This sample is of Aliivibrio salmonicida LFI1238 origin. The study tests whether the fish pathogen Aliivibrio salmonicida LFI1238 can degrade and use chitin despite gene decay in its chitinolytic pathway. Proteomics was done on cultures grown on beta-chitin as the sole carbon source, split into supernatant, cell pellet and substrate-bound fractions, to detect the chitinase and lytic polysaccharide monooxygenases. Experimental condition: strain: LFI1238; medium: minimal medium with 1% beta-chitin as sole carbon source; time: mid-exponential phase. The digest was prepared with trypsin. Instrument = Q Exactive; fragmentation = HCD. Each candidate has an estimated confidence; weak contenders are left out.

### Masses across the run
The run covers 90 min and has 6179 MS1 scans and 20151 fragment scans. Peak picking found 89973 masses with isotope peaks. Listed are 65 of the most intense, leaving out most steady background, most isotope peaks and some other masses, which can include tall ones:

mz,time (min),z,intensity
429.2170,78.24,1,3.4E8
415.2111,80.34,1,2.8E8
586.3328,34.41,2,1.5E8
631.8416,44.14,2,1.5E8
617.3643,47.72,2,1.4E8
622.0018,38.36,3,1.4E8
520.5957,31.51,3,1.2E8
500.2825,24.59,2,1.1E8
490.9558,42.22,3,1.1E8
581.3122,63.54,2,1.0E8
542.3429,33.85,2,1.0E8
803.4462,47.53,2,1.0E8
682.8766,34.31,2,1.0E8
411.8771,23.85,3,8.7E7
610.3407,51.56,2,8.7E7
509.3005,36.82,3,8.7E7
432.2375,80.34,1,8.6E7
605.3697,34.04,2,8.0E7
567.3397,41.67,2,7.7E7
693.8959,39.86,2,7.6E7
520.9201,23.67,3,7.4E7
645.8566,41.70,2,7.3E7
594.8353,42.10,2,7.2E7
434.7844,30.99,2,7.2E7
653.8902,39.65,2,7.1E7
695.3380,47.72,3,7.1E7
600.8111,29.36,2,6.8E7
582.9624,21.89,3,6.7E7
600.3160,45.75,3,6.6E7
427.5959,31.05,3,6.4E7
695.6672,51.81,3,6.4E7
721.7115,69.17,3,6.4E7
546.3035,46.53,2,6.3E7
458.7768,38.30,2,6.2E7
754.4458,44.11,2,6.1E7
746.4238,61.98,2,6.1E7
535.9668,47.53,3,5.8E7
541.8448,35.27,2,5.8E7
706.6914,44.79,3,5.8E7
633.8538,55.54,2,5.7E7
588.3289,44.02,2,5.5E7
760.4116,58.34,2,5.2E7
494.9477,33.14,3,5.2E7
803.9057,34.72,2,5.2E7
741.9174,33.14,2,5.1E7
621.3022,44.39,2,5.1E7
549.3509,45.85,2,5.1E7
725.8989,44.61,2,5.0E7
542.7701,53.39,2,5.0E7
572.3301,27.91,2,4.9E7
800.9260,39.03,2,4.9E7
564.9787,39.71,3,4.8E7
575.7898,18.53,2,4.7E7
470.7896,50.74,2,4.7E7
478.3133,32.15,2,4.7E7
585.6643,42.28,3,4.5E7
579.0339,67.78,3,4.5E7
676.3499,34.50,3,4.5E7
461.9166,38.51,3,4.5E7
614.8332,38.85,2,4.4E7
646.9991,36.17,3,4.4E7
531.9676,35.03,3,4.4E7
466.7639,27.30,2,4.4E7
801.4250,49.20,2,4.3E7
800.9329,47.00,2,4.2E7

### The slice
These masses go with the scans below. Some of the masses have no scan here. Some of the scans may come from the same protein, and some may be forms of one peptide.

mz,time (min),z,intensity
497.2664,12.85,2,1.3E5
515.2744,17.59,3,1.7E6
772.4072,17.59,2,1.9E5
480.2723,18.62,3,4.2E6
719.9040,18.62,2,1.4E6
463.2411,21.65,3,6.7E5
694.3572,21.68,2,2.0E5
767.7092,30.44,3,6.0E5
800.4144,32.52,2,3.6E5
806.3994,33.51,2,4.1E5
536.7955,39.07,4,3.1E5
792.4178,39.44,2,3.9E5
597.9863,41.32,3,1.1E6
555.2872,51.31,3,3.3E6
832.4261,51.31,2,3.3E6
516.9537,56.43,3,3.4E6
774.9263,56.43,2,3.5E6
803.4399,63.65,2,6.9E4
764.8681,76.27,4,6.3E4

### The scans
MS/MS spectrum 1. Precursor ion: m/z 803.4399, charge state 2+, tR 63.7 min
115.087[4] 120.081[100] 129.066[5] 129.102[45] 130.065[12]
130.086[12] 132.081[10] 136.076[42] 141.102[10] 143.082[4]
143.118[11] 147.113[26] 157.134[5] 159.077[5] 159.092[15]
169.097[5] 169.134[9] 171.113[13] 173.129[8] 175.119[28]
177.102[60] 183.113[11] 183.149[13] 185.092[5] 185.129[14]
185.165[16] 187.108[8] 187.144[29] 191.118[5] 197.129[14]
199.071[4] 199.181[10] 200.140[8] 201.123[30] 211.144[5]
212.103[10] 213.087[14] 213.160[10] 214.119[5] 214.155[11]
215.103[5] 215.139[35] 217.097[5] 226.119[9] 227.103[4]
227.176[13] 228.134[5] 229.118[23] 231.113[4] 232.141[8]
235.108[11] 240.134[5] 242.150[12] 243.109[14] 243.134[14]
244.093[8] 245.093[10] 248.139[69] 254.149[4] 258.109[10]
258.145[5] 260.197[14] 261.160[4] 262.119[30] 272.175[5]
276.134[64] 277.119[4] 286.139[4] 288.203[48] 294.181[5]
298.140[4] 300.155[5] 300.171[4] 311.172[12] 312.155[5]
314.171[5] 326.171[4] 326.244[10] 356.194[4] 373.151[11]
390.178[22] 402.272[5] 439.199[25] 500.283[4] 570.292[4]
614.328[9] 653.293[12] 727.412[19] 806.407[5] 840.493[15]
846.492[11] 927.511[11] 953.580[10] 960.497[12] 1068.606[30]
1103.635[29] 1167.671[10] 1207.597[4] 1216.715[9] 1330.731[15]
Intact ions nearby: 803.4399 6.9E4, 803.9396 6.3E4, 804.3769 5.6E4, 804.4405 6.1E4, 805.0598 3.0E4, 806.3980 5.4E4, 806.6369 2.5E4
Top hit: [Carbamidomethyl]-FAYVDILLNPDIR
Estimated probability: 70%
Next best: other (confidence 30%)
Protein: Glutaredoxin (VSAL_I1859, B6ENQ0), if the peptide is right
Peaks accounted for: immonium F (120.08), a2 (248.14), b2 (276.13), a1 (177.10), y2 (288.20), immonium Y (136.08), y9 (1068.61), y1 (175.12), b3 (439.20), y6 (727.41), y11 (1330.73), y7 (840.49), b5 (653.29), y10 (1167.67), y8 (953.58), y5 (614.33), internal PDI (326.17), y4 (500.28)

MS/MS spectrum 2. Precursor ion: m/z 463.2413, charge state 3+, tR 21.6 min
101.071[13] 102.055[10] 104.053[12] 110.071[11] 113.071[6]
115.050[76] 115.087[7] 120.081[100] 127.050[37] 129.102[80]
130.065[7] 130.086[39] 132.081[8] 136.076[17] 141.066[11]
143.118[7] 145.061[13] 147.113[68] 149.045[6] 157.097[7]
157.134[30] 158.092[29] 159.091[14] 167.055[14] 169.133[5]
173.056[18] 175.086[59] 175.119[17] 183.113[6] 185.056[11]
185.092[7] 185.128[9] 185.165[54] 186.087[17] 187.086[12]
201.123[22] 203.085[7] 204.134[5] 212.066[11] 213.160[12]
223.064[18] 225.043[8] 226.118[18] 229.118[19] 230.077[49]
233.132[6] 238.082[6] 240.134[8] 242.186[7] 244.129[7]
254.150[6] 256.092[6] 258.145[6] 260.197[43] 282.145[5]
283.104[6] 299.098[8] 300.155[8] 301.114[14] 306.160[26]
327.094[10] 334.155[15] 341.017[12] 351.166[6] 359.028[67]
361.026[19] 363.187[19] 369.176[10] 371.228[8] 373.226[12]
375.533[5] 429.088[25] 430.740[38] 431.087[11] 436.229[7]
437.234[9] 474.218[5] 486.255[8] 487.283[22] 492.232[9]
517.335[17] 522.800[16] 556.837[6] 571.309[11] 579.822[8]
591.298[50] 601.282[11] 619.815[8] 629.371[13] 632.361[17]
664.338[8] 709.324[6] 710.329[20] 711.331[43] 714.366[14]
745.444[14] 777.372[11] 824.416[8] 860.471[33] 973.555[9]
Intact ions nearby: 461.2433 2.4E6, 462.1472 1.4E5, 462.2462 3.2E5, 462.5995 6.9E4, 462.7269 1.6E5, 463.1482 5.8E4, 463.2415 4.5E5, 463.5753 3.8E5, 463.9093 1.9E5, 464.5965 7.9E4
Top hit: GGDNALDLDKEIK
Estimated probability: 99%
Next best: none in contention
Protein: Acetyl-coenzyme A carboxylase carboxyl transferase subunit alpha (accA, B6EJW4)
Peaks accounted for: y1-H2O (129.10), b2 (115.05), y1 (147.11), b3 (230.08), y2 (260.20), y1-NH3 (130.09), y7++ (430.74), y7 (860.47), y8++ (487.28), y5 (632.36), y4 (517.34), y9++ (522.80), internal DNA (301.11), y6 (745.44), y6++ (373.23), y10-NH3++ (571.31), b3-H2O (212.07), b4-NH3 (327.09), immonium E (102.06), y8 (973.56), y10++ (579.82), y3-H2O (371.23), internal ALD (300.16), internal LDKE (486.26), y2-H2O (242.19)

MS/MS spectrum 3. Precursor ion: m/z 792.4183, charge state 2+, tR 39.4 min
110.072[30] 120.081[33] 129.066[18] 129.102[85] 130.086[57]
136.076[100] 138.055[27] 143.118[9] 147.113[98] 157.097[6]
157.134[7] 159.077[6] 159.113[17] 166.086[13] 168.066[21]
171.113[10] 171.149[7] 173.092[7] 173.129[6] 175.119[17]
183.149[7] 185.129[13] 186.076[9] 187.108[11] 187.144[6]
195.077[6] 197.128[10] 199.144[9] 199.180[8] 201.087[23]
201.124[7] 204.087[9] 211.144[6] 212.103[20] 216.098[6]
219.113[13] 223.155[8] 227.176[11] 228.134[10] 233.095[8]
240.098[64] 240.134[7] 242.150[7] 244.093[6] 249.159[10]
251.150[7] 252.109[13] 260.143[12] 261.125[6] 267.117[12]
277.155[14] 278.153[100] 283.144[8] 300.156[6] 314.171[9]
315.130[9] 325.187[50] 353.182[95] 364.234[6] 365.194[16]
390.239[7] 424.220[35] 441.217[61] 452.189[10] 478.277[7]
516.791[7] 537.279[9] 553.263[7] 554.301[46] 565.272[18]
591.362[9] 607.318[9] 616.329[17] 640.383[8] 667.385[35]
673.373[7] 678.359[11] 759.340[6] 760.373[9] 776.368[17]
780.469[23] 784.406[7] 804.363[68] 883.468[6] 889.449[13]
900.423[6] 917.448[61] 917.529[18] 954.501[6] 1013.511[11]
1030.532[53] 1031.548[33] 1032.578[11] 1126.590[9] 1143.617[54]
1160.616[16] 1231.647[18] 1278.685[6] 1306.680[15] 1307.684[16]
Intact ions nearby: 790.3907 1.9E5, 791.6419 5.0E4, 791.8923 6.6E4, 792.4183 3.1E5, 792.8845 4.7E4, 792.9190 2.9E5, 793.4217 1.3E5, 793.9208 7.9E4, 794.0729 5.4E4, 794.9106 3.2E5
Top hit: [Gln->pyro-Glu]-QQIAENHIILYMK
Estimated probability: 99%
Next best: none in contention
Protein: Glutaredoxin (VSAL_I1859, B6ENQ0)
Peaks accounted for: y2 (278.15), immonium Y (136.08), y1 (147.11), b3 (353.18), y1-H2O (129.10), b7 (804.36), b2 (240.10), b8 (917.45), y3 (441.22), y1-NH3 (130.09), b10 (1143.62), b9 (1030.53), a3 (325.19), y4 (554.30), b4 (424.22), y5 (667.39), immonium H (110.07), internal AE (201.09), y6 (780.47), a2 (212.10), y7 (917.53), y10 (1231.65), a7 (776.37), y10++ (616.33), b11 13C (1307.68), y9 (1160.62), internal NHI (365.19), b11 (1306.68), internal LY (277.16), internal IA (185.13), a8 (889.45), internal NH (252.11), y2-H2O (260.14), internal II (227.18), b9-NH3 (1013.51), internal AENH (452.19), internal LY-CO (249.16), internal AEN (315.13), b10-NH3 (1126.59), internal IAE (314.17), y4-NH3 (537.28), y10-H2O++ (607.32), internal II-CO (199.18), internal HI-CO (223.16), b5 (553.26), internal AE-CO (173.09), internal NHII (478.28), internal IA-CO (157.13), internal ILY (390.24), internal QI (242.15), internal HI (251.15), internal EN (244.09), b8-NH3 (900.42), internal EN-CO (216.10), internal HII (364.23), a11 (1278.69), y2-NH3 (261.13)

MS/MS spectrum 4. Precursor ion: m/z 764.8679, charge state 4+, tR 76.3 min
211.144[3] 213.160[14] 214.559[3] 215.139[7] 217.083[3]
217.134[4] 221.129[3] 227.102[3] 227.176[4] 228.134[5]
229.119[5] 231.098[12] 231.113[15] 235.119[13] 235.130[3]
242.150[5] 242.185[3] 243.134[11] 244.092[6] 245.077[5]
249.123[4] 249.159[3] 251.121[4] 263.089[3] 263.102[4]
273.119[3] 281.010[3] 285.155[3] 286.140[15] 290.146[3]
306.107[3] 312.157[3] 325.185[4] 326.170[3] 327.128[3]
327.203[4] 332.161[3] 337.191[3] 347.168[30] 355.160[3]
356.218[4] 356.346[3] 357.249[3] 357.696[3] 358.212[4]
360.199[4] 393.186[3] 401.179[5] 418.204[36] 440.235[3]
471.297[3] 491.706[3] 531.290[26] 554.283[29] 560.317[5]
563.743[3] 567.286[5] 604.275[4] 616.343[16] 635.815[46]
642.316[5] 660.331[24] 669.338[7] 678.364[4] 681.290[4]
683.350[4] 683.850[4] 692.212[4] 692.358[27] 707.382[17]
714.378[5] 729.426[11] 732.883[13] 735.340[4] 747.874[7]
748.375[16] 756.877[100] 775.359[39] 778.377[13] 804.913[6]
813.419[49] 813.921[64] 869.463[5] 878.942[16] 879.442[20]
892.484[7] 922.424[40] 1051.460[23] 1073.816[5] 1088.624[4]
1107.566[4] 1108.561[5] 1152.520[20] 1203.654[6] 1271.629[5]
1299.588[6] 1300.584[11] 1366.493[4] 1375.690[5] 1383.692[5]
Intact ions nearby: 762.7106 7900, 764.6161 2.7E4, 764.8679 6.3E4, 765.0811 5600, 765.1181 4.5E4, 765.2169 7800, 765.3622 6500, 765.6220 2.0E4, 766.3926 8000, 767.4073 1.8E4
Top hit: HPERPYVLDYIELMFTEFDELAGDR via the M+1 peak
Estimated probability: 99%
Next best: none in contention
Protein: Acetyl-coenzyme A carboxylase carboxyl transferase subunit alpha (accA, B6EJW4)
Peaks accounted for: b12++ (756.88), b13++ 13C (813.92), b13++ (813.42), b10++ (635.82), y8 (922.42), y7 (775.36), y4 (418.20), y3 (347.17), b9++ (554.28), b11++ (692.36), y5 (531.29), y6 (660.33), y9 (1051.46), y10 (1152.52), b7 (879.44), b14++ (878.94), b12-H2O++ 13C (748.38), internal FT-H2O (231.11), internal VL (213.16), b2 (235.12), internal TE (231.10), internal IE (243.13), y11 13C (1300.58), b12-H2O++ (747.87), internal IE-CO (215.14), b13-NH3++ (804.91), y11 (1299.59), internal AGD (244.09), internal LD (229.12), internal LAG (242.15), internal DE (245.08), b11 (1383.69), b9 13C (1108.56), y6-H2O (642.32), y4-NH3 (401.18), b11-NH3++ (683.85), b9 (1107.57), internal FD (263.10), b11-H2O++ (683.35), internal IEL (356.22), internal FT (249.12), y2 (290.15), y2-NH3 (273.12), internal FT-CO (221.13), internal PE (227.10), internal DE-CO (217.08)

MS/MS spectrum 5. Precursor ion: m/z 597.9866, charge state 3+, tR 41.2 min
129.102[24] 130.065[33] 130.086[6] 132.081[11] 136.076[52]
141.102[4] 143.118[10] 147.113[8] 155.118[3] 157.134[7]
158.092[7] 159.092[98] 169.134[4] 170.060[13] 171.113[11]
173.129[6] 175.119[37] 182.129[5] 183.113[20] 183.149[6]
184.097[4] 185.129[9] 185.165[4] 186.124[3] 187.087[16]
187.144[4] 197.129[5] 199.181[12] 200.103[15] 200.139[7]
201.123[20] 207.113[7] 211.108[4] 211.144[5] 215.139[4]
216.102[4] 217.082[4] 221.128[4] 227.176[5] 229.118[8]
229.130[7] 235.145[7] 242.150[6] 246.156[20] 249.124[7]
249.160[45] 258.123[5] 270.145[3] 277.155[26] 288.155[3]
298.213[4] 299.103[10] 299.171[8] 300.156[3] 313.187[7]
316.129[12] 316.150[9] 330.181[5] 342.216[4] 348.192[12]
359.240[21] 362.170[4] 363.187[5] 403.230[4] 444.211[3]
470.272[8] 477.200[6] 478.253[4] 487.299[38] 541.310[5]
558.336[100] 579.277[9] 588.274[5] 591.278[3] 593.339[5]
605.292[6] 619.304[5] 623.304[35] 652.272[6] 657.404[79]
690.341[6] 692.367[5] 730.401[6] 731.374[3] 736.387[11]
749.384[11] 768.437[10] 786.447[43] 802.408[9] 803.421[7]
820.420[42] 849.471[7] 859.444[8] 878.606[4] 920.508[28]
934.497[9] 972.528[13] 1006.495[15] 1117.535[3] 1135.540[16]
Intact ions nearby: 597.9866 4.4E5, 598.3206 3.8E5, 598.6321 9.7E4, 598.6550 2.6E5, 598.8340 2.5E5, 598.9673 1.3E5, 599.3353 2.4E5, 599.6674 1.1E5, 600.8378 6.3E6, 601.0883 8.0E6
Top hit: KTFSDLGAWEVAQLAR
Estimated probability: 99%
Next best: none in contention
Protein: Acetyl-coenzyme A carboxylase carboxyl transferase subunit alpha (accA, B6EJW4)
Peaks accounted for: y5 (558.34), immonium W (159.09), y6 (657.40), y7 (786.45), b8 (820.42), y4 (487.30), y1 (175.12), y3 (359.24), internal DL-CO (201.12), y2 (246.16), b10 (1135.54), b9 (1006.50), internal AQ (200.10), y8 (972.53), internal WE (316.13), b7 (749.38), internal LG (171.11), internal LG-CO (143.12), y7-H2O (768.44), b8-H2O (802.41), internal SDL (316.15), b5 (579.28), internal LA (185.13), y4-NH3 (470.27), internal VAQ (299.17), internal DL (229.12), internal AQL (313.19), internal TF (249.12), y2-NH3 (229.13), y1-NH3 (158.09), internal LA-CO (157.13), internal QL (242.15), y5-NH3 (541.31), internal AW (258.12), b6 (692.37), internal TF-CO (221.13), y3-NH3 (342.22), y8-NH3++ (478.25), b7-H2O (731.37), b10-H2O (1117.54), internal EVA (300.16)

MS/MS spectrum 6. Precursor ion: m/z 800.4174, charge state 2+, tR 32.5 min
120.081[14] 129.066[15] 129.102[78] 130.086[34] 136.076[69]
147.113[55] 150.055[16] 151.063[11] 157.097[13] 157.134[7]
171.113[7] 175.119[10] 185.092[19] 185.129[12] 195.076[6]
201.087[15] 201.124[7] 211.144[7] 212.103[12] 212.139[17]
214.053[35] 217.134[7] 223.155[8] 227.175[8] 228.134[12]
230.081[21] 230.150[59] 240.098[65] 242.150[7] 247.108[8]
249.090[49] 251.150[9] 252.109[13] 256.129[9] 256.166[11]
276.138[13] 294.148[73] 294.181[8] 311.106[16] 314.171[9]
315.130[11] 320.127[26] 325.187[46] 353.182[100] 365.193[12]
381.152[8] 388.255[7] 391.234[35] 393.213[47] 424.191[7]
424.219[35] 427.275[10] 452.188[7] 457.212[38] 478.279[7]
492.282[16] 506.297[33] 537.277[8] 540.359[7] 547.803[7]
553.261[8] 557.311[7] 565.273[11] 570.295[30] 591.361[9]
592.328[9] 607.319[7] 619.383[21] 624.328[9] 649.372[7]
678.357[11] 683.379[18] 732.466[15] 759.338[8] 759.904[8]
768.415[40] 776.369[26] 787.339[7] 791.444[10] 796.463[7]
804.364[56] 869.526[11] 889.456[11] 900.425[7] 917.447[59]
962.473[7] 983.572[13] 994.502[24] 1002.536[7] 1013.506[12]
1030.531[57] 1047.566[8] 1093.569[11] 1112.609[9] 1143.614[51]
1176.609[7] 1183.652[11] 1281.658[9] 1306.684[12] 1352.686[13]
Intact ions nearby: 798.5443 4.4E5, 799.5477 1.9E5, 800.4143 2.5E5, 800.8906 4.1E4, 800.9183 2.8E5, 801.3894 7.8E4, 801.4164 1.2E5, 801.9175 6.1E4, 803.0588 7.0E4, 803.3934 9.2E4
Against scan 3, this peptide measures about 16.00 Da heavier. Recurring here: scan 3's b4, b5, b7, b8, b9, b10, b11 and y1. Shifted by that mass: scan 3's y2 to 294.15, y3 to 457.21, y4 to 570.30, y5 to 683.38, y6 to 796.46.
Top hit: [Gln->pyro-Glu]-QQIAENHIILYM[Oxidation]K
Estimated probability: 99%
Next best: none in contention
Protein: Glutaredoxin (VSAL_I1859, B6ENQ0)
Peaks accounted for: b3 (353.18), y1-H2O (129.10), y2 (294.15), immonium Y (136.08), b2 (240.10), y2-CH4SO (230.15), b8 (917.45), b9 (1030.53), b7 (804.36), y1 (147.11), b10 (1143.61), y3-CH4SO (393.21), a3 (325.19), parent-CH4SO++ (768.42), y3 (457.21), b4 (424.22), y1-NH3 (130.09), y4-CH4SO (506.30), y4 (570.30), a7 (776.37), y5-CH4SO (619.38), y5 (683.38), internal YM[Oxidation] (311.11), internal AE (201.09), y6-CH4SO (732.47), y8-CH4SO (983.57), internal NH (252.11), y2-H2O (276.14), a2 (212.10), b11 (1306.68), internal IA (185.13), b9-NH3 (1013.51), internal NHI (365.19), y7-CH4SO (869.53), internal AEN (315.13), a8 (889.46), y10-CH4SO (1183.65), y10-CH4SO++ (592.33), internal IAE (314.17), y9-CH4SO (1112.61), internal HI (251.15), y10++ (624.33), internal ILYM[Oxidation] (537.28), internal ENH (381.15), internal HI-CO (223.16), b5 (553.26), y8 (1047.57), internal II (227.18), a9 (1002.54), y6 (796.46), b8-NH3 (900.43), y9 (1176.61), internal IA-CO (157.13), internal NHII (478.28), internal QI (242.15), internal LYM[Oxidation] (424.19), b7-NH3 (787.34), internal AENH (452.19)
Looks chimeric with: TM[Oxidation]ASTVSAC[Carbamidomethyl]LATPFK (2+), giving b2 (249.09), y2 (294.18), b3 (320.13), y3 (391.23), y4 (492.28), y9 (994.50), y10 (1093.57), y12 (1281.66), y13 (1352.69)

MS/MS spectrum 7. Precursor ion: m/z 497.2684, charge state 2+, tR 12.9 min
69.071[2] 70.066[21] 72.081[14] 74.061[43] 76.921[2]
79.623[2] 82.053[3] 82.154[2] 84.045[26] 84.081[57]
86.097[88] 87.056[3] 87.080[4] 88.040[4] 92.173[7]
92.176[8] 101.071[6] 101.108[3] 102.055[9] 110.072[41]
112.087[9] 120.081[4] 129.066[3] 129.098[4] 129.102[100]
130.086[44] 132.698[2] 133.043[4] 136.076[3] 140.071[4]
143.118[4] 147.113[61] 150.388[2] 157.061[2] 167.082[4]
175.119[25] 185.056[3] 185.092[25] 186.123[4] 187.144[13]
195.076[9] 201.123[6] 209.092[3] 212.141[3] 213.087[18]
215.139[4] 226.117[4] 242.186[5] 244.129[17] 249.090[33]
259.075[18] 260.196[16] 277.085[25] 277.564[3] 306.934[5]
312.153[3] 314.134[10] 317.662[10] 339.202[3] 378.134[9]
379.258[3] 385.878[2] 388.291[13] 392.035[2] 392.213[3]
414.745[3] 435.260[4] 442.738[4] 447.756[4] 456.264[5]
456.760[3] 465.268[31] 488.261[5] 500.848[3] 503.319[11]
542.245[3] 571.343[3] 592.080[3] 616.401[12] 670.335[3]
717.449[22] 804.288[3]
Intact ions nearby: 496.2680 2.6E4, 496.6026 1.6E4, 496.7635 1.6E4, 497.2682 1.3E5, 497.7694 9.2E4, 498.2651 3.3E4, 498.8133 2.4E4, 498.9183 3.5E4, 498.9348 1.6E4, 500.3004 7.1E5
Top hit: M[Oxidation]ETIDKIK
Estimated probability: 99%
Next best: none in contention
Protein: Glutaredoxin (VSAL_I1859, B6ENQ0)
Peaks accounted for: y1-H2O (129.10), immonium L/I (86.10), y1 (147.11), immonium K-NH3 (84.08), y1-NH3 (130.09), immonium T (74.06), a2 (249.09), parent-CH4SO++ (465.27), immonium E-H2O (84.05), b2 (277.09), y6 (717.45), b2-H2O (259.08), b2-CH4SO (213.09), y2 (260.20), y3 (388.29), y5 (616.40), y4 (503.32), b3-CH4SO (314.13), immonium E (102.06), b3 (378.13), y2-H2O (242.19), parent-H2O++ (488.26), immonium D (88.04), y7-H2O++ (414.75), immonium K (101.11), b5-CH4SO (542.25)

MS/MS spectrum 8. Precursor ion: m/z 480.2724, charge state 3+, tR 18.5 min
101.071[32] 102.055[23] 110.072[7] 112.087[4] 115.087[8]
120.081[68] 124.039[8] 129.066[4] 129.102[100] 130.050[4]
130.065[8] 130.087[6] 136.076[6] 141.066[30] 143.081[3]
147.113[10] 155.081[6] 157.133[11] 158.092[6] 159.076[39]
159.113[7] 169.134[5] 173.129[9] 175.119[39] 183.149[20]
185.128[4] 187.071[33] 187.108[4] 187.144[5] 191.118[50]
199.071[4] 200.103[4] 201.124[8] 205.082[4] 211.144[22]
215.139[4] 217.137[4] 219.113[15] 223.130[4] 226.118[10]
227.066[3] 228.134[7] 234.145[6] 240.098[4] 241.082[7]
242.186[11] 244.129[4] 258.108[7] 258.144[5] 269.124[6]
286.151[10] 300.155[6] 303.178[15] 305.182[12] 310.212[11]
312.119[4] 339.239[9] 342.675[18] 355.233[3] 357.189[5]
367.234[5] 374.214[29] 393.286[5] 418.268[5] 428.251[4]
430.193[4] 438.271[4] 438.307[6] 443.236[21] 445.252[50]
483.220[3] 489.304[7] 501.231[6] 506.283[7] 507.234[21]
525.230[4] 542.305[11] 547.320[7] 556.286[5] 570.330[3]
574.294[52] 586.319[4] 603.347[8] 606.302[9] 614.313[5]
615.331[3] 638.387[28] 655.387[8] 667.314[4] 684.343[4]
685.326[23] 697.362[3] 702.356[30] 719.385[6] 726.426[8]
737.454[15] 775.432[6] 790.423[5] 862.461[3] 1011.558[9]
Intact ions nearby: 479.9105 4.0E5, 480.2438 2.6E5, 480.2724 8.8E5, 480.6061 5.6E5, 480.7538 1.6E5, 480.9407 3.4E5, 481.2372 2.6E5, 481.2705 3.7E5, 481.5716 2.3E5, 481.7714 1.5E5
Top hit: GELKPLVQEAAQR
Estimated probability: 99%
Next best: none in contention
Protein: Glutaredoxin (VSAL_I1859, B6ENQ0)
Peaks accounted for: y5 (574.29), y4 (445.25), y1 (175.12), a2 (159.08), b2 (187.07), immonium Q (101.07), y6 (702.36), y3 (374.21), b6 (638.39), immonium E (102.06), y6-NH3 (685.33), y6-H2O++ (342.68), b7 (737.45), y2 (303.18), internal PLV (310.21), y2-NH3 (286.15), y9 (1011.56), internal LKP (339.24), y9++ (506.28), y1-NH3 (158.09), internal KPLV (438.31), b3 (300.16), y3-NH3 (357.19), y5-H2O (556.29), b4 (428.25), y4++ (223.13), internal PLVQ (438.27), y6-H2O (684.34), immonium R-NH3 (112.09), y10++ (570.33)

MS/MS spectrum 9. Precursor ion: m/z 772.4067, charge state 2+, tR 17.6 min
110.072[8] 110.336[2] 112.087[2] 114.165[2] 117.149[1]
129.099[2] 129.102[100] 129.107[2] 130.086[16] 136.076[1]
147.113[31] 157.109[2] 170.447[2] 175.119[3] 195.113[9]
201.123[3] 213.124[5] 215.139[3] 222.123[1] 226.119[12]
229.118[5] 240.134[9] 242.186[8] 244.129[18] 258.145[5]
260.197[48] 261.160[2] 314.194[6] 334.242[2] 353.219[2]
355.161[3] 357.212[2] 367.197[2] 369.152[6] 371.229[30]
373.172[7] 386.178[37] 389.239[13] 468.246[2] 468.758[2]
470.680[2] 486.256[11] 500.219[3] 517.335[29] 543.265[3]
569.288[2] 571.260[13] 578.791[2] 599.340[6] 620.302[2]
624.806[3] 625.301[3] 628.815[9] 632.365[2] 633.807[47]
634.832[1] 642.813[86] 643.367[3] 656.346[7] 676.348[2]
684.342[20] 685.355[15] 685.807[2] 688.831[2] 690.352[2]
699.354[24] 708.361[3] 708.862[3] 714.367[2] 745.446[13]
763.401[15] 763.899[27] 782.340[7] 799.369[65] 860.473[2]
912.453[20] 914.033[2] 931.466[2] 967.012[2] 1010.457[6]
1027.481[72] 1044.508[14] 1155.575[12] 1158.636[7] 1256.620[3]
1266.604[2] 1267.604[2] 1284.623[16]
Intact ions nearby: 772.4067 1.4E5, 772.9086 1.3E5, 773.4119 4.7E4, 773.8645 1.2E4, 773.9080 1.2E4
Compared with scan 2, this peptide measures about 156.10 Da heavier. Shared peaks include that scan's y1, y2, y4, y5, y6 and y7. Shifted by that mass: scan 2's b3 to 386.18 (b4 here).
Top hit: RGGDNALDLDKEIK
Estimated probability: 99%
Next best: none in contention
Protein: Acetyl-coenzyme A carboxylase carboxyl transferase subunit alpha (accA, B6EJW4)
Peaks accounted for: y1-H2O (129.10), b12++ (642.81), b10 (1027.48), b8 (799.37), y2 (260.20), b12-H2O++ (633.81), b4 (386.18), y1 (147.11), y3-H2O (371.23), y4 (517.34), parent-NH3++ (763.90), b13++ (699.35), b9 (912.45), b7 (684.34), internal DK (244.13), b12 (1284.62), y1-NH3 (130.09), y13-H2O++ (685.36), parent-H2O++ (763.40), y6 (745.45), y3 (389.24), b6 (571.26), b11 (1155.58), internal LDKE (486.26), internal KE-H2O (240.13), y2-H2O (242.19), y10 (1158.64), internal DKE (373.17), a7 (656.35), b8-NH3 (782.34), b4-NH3 (369.15), b10-NH3 (1010.46), internal KE (258.15), internal LD (229.12), a12 (1256.62), a6 (543.27), internal LD-CO (201.12), b5 (500.22), internal DKE-H2O (355.16), b12-H2O 13C (1267.60), b12-H2O (1266.60), immonium R-NH3 (112.09), y5 (632.37), internal LDK (357.21), y7 (860.47), b11-H2O++ (569.29), b13-H2O++ (690.35)

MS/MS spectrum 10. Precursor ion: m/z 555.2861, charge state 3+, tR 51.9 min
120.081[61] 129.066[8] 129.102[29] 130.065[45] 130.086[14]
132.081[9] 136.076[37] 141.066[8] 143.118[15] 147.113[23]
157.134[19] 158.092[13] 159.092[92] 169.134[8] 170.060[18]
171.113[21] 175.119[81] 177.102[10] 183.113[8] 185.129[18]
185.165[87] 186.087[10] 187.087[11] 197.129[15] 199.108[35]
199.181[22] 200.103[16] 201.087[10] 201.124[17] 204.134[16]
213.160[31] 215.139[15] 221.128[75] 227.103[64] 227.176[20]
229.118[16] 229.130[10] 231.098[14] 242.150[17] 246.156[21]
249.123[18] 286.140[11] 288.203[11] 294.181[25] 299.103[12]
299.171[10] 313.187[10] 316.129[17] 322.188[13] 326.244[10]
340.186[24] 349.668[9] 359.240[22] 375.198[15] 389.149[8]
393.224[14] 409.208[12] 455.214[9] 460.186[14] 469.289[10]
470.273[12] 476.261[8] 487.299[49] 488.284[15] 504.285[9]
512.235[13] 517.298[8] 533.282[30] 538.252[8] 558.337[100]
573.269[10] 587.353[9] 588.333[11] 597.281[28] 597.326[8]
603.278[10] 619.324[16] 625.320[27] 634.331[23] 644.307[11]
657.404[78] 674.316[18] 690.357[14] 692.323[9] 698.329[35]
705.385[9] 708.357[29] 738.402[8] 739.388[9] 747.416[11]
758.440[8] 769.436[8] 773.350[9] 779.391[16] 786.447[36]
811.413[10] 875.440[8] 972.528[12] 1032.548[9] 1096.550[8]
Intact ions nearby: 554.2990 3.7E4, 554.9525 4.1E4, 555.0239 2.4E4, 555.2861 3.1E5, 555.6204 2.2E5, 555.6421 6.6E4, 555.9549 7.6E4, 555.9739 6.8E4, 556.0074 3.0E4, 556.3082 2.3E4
Compared with scan 5, this peptide measures about 128.10 Da lighter. The peaks in common include scan 5's y1, y2, y3, y4, y5, y6, y7 and y8. Moved by the same mass: that scan's b8 to 692.32 (b7 here).
Top hit: TFSDLGAWEVAQLAR
Estimated probability: 99%
Next best: none in contention
Protein: Acetyl-coenzyme A carboxylase carboxyl transferase subunit alpha (accA, B6EJW4)
Peaks accounted for: y5 (558.34), immonium W (159.09), y1 (175.12), y6 (657.40), a2 (221.13), immonium F (120.08), y4 (487.30), y7 (786.45), y3 (359.24), y2 (246.16), b7-H2O (674.32), b2 (249.12), internal LGA (242.15), y1-NH3 (158.09), y4-NH3 (470.27), y8 (972.53), internal DLG (286.14), internal VAQ (299.17), y2-NH3 (229.13), y4-H2O (469.29), b6-H2O (603.28), internal AQL (313.19), b7 (692.32)

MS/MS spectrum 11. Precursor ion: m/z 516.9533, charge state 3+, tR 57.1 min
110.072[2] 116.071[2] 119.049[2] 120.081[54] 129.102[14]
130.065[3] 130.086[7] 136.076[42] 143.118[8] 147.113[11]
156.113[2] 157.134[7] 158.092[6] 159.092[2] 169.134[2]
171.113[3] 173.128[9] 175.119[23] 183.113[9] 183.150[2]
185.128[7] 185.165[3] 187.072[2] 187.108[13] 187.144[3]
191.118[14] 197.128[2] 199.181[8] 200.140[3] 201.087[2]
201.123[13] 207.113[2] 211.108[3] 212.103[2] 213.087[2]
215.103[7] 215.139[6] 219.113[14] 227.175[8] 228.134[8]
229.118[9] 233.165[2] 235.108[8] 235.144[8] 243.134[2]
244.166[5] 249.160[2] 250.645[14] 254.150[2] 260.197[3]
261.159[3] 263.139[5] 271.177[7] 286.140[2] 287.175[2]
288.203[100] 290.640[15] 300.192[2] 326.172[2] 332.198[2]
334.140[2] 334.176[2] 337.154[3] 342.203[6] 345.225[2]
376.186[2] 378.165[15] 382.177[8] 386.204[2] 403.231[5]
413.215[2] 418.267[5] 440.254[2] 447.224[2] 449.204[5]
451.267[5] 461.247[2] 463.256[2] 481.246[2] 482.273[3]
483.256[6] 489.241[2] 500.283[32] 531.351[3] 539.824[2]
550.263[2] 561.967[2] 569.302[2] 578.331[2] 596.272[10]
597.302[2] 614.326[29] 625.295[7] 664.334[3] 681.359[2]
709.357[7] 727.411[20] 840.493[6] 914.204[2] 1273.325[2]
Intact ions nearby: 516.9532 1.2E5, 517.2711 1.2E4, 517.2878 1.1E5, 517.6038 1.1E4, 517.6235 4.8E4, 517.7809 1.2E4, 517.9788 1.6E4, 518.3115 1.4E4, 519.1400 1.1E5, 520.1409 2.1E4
Top hit: FAYVDILLNPDIR
Estimated probability: 99%
Next best: none in contention
Protein: Glutaredoxin (VSAL_I1859, B6ENQ0)
Peaks accounted for: y2 (288.20), immonium F (120.08), immonium Y (136.08), y4 (500.28), y5 (614.33), y1 (175.12), y6 (727.41), internal YVD (378.17), b2 (219.11), a2 (191.12), y4++ (250.65), internal VD-CO (187.11), internal DI-CO (201.12), b5 (596.27), internal DI (229.12), internal LN (228.13), b3 (382.18), internal AY (235.11), internal YV-CO (235.14), internal IL (227.18), internal IL-CO (199.18), y2-NH3 (271.18), b6 (709.36), internal VD (215.10), y7 (840.49), internal DIL (342.20), y1-NH3 (158.09), y4-NH3 (483.26), internal YV (263.14), internal AYVD (449.20), y3 (403.23), internal LN-CO (200.14), y4-H2O (482.27), internal AY-CO (207.11), y5-NH3 (597.30), internal PD (213.09), b4 (481.25), internal NP (212.10), y3-NH3 (386.20), a6 (681.36), internal PDI (326.17), internal AYV (334.18)

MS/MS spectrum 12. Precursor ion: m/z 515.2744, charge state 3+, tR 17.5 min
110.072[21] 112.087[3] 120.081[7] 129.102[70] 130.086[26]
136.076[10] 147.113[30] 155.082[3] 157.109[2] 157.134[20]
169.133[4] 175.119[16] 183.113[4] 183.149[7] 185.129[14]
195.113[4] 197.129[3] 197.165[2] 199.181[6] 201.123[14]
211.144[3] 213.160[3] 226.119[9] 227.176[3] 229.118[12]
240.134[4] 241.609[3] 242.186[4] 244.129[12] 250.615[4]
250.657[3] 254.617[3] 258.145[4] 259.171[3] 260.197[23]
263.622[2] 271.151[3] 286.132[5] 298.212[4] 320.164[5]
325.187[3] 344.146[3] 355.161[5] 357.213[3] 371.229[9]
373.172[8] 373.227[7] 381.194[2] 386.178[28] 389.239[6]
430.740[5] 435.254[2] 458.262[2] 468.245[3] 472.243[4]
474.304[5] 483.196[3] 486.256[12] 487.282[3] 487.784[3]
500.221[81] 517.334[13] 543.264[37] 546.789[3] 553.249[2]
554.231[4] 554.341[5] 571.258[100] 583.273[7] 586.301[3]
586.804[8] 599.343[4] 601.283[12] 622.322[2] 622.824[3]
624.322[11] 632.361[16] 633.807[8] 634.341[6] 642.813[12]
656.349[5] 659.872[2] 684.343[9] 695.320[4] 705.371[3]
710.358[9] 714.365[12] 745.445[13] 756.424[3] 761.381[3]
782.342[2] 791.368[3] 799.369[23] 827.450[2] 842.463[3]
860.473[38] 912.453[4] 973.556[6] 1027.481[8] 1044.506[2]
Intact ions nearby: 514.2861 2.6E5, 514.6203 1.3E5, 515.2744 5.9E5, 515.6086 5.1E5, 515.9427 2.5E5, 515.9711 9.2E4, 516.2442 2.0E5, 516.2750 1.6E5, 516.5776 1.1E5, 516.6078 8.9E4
Same neutral mass as scan 9, in a different charge state and at about the same time. The peaks in common include scan 9's b12++, y1, y2, y3, y4, y5, y6 and y7.
Top hit: RGGDNALDLDKEIK
Estimated probability: 99%
Next best: none in contention
Protein: Acetyl-coenzyme A carboxylase carboxyl transferase subunit alpha (accA, B6EJW4)
Peaks accounted for: b6 (571.26), b5 (500.22), y1-H2O (129.10), y7 (860.47), a6 (543.26), y1 (147.11), b4 (386.18), y1-NH3 (130.09), y2 (260.20), b8 (799.37), internal AL-CO (157.13), y5 (632.36), internal AL (185.13), internal LD-CO (201.12), y6 (745.45), y4 (517.33), b12++ (642.81), internal DK (244.13), internal LD (229.12), internal LDKE (486.26), b7 (684.34), y3-H2O (371.23), b12-H2O++ (633.81), b10 (1027.48), internal DKE (373.17), y6++ (373.23), y3 (389.24), y8 (973.56), b6++ (286.13), y7++ (430.74), a7 (656.35), internal DKE-H2O (355.16), b6-NH3 (554.23), internal KE-H2O (240.13), y2-H2O (242.19), b5++ (250.62), b9 (912.45), internal DLDK (472.24), internal KE (258.15), y4-NH3++ (250.66), y7-H2O (842.46), y8++ 13C (487.78), b5-NH3 (483.20), internal LDK (357.21), immonium R-NH3 (112.09), b5-H2O++ (241.61), y4++ (259.17), internal DLD (344.15), b3 (271.15), y8++ (487.28), b6-H2O (553.25), b8-NH3 (782.34)

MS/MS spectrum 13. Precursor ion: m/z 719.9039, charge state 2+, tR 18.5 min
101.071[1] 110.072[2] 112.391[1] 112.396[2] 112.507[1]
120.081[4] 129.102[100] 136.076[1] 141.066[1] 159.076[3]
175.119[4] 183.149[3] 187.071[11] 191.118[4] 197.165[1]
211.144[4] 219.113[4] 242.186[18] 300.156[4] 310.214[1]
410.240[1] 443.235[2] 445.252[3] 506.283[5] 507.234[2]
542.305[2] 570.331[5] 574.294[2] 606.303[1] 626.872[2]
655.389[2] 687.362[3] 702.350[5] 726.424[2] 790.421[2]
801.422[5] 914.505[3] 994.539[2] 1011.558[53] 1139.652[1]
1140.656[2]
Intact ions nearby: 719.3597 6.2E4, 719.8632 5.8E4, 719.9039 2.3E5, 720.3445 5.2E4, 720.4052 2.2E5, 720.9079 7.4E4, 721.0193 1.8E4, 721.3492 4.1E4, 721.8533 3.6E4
The same neutral mass as scan 8, at another charge and at about the same time. Recurring here: that scan's b3, y1, y4, y5, y6, y9, y9++ and y10++.
Top hit: GELKPLVQEAAQR
Estimated probability: 99%
Next best: none in contention
Protein: Glutaredoxin (VSAL_I1859, B6ENQ0)
Peaks accounted for: y9 (1011.56), b2 (187.07), y9++ (506.28), y10++ (570.33), y6 (702.35), y7 (801.42), y1 (175.12), b3 (300.16), y4 (445.25), y8 (914.51), a2 (159.08), y5 (574.29), y11++ (626.87), y10 13C (1140.66), y10 (1139.65), internal PLV (310.21), immonium Q (101.07), b4-H2O (410.24)

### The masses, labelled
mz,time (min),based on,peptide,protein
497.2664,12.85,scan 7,M[Oxidation]ETIDKIK,Glutaredoxin (B6ENQ0)
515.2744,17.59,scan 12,RGGDNALDLDKEIK,accA
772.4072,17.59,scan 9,RGGDNALDLDKEIK,accA
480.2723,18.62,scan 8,GELKPLVQEAAQR,Glutaredoxin (B6ENQ0)
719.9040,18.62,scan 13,GELKPLVQEAAQR,Glutaredoxin (B6ENQ0)
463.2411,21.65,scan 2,GGDNALDLDKEIK,accA
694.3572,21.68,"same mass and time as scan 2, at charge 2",GGDNALDLDKEIK,accA
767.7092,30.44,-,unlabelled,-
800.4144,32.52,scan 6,[Gln->pyro-Glu]-QQIAENHIILYM[Oxidation]K,Glutaredoxin (B6ENQ0)
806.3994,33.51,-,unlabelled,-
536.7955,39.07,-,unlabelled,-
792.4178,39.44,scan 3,[Gln->pyro-Glu]-QQIAENHIILYMK,Glutaredoxin (B6ENQ0)
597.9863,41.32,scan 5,KTFSDLGAWEVAQLAR,accA
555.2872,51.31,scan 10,TFSDLGAWEVAQLAR,accA
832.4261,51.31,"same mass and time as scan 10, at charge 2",TFSDLGAWEVAQLAR,accA
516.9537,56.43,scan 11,FAYVDILLNPDIR,Glutaredoxin (B6ENQ0)
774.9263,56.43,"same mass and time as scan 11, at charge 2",FAYVDILLNPDIR,Glutaredoxin (B6ENQ0)
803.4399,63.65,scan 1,[Carbamidomethyl]-FAYVDILLNPDIR (uncertain),"Glutaredoxin (B6ENQ0), if the peptide is right"
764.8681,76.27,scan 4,HPERPYVLDYIELMFTEFDELAGDR via the M+1 peak,accA

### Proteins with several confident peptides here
- Scans 2, 4, 5, 9, 10 and 12: 5 peptides of Acetyl-coenzyme A carboxylase carboxyl transferase subunit alpha (accA, B6EJW4). These scans cover residues 28-41 and 53-93 of its 319 residues.
- Scans 3, 6, 7, 8, 11 and 13: 4 peptides of Glutaredoxin (VSAL_I1859, B6ENQ0). These scans cover residues 1-21, 46-58 and 93-105 of its 111 residues. Scan 1 may belong here too.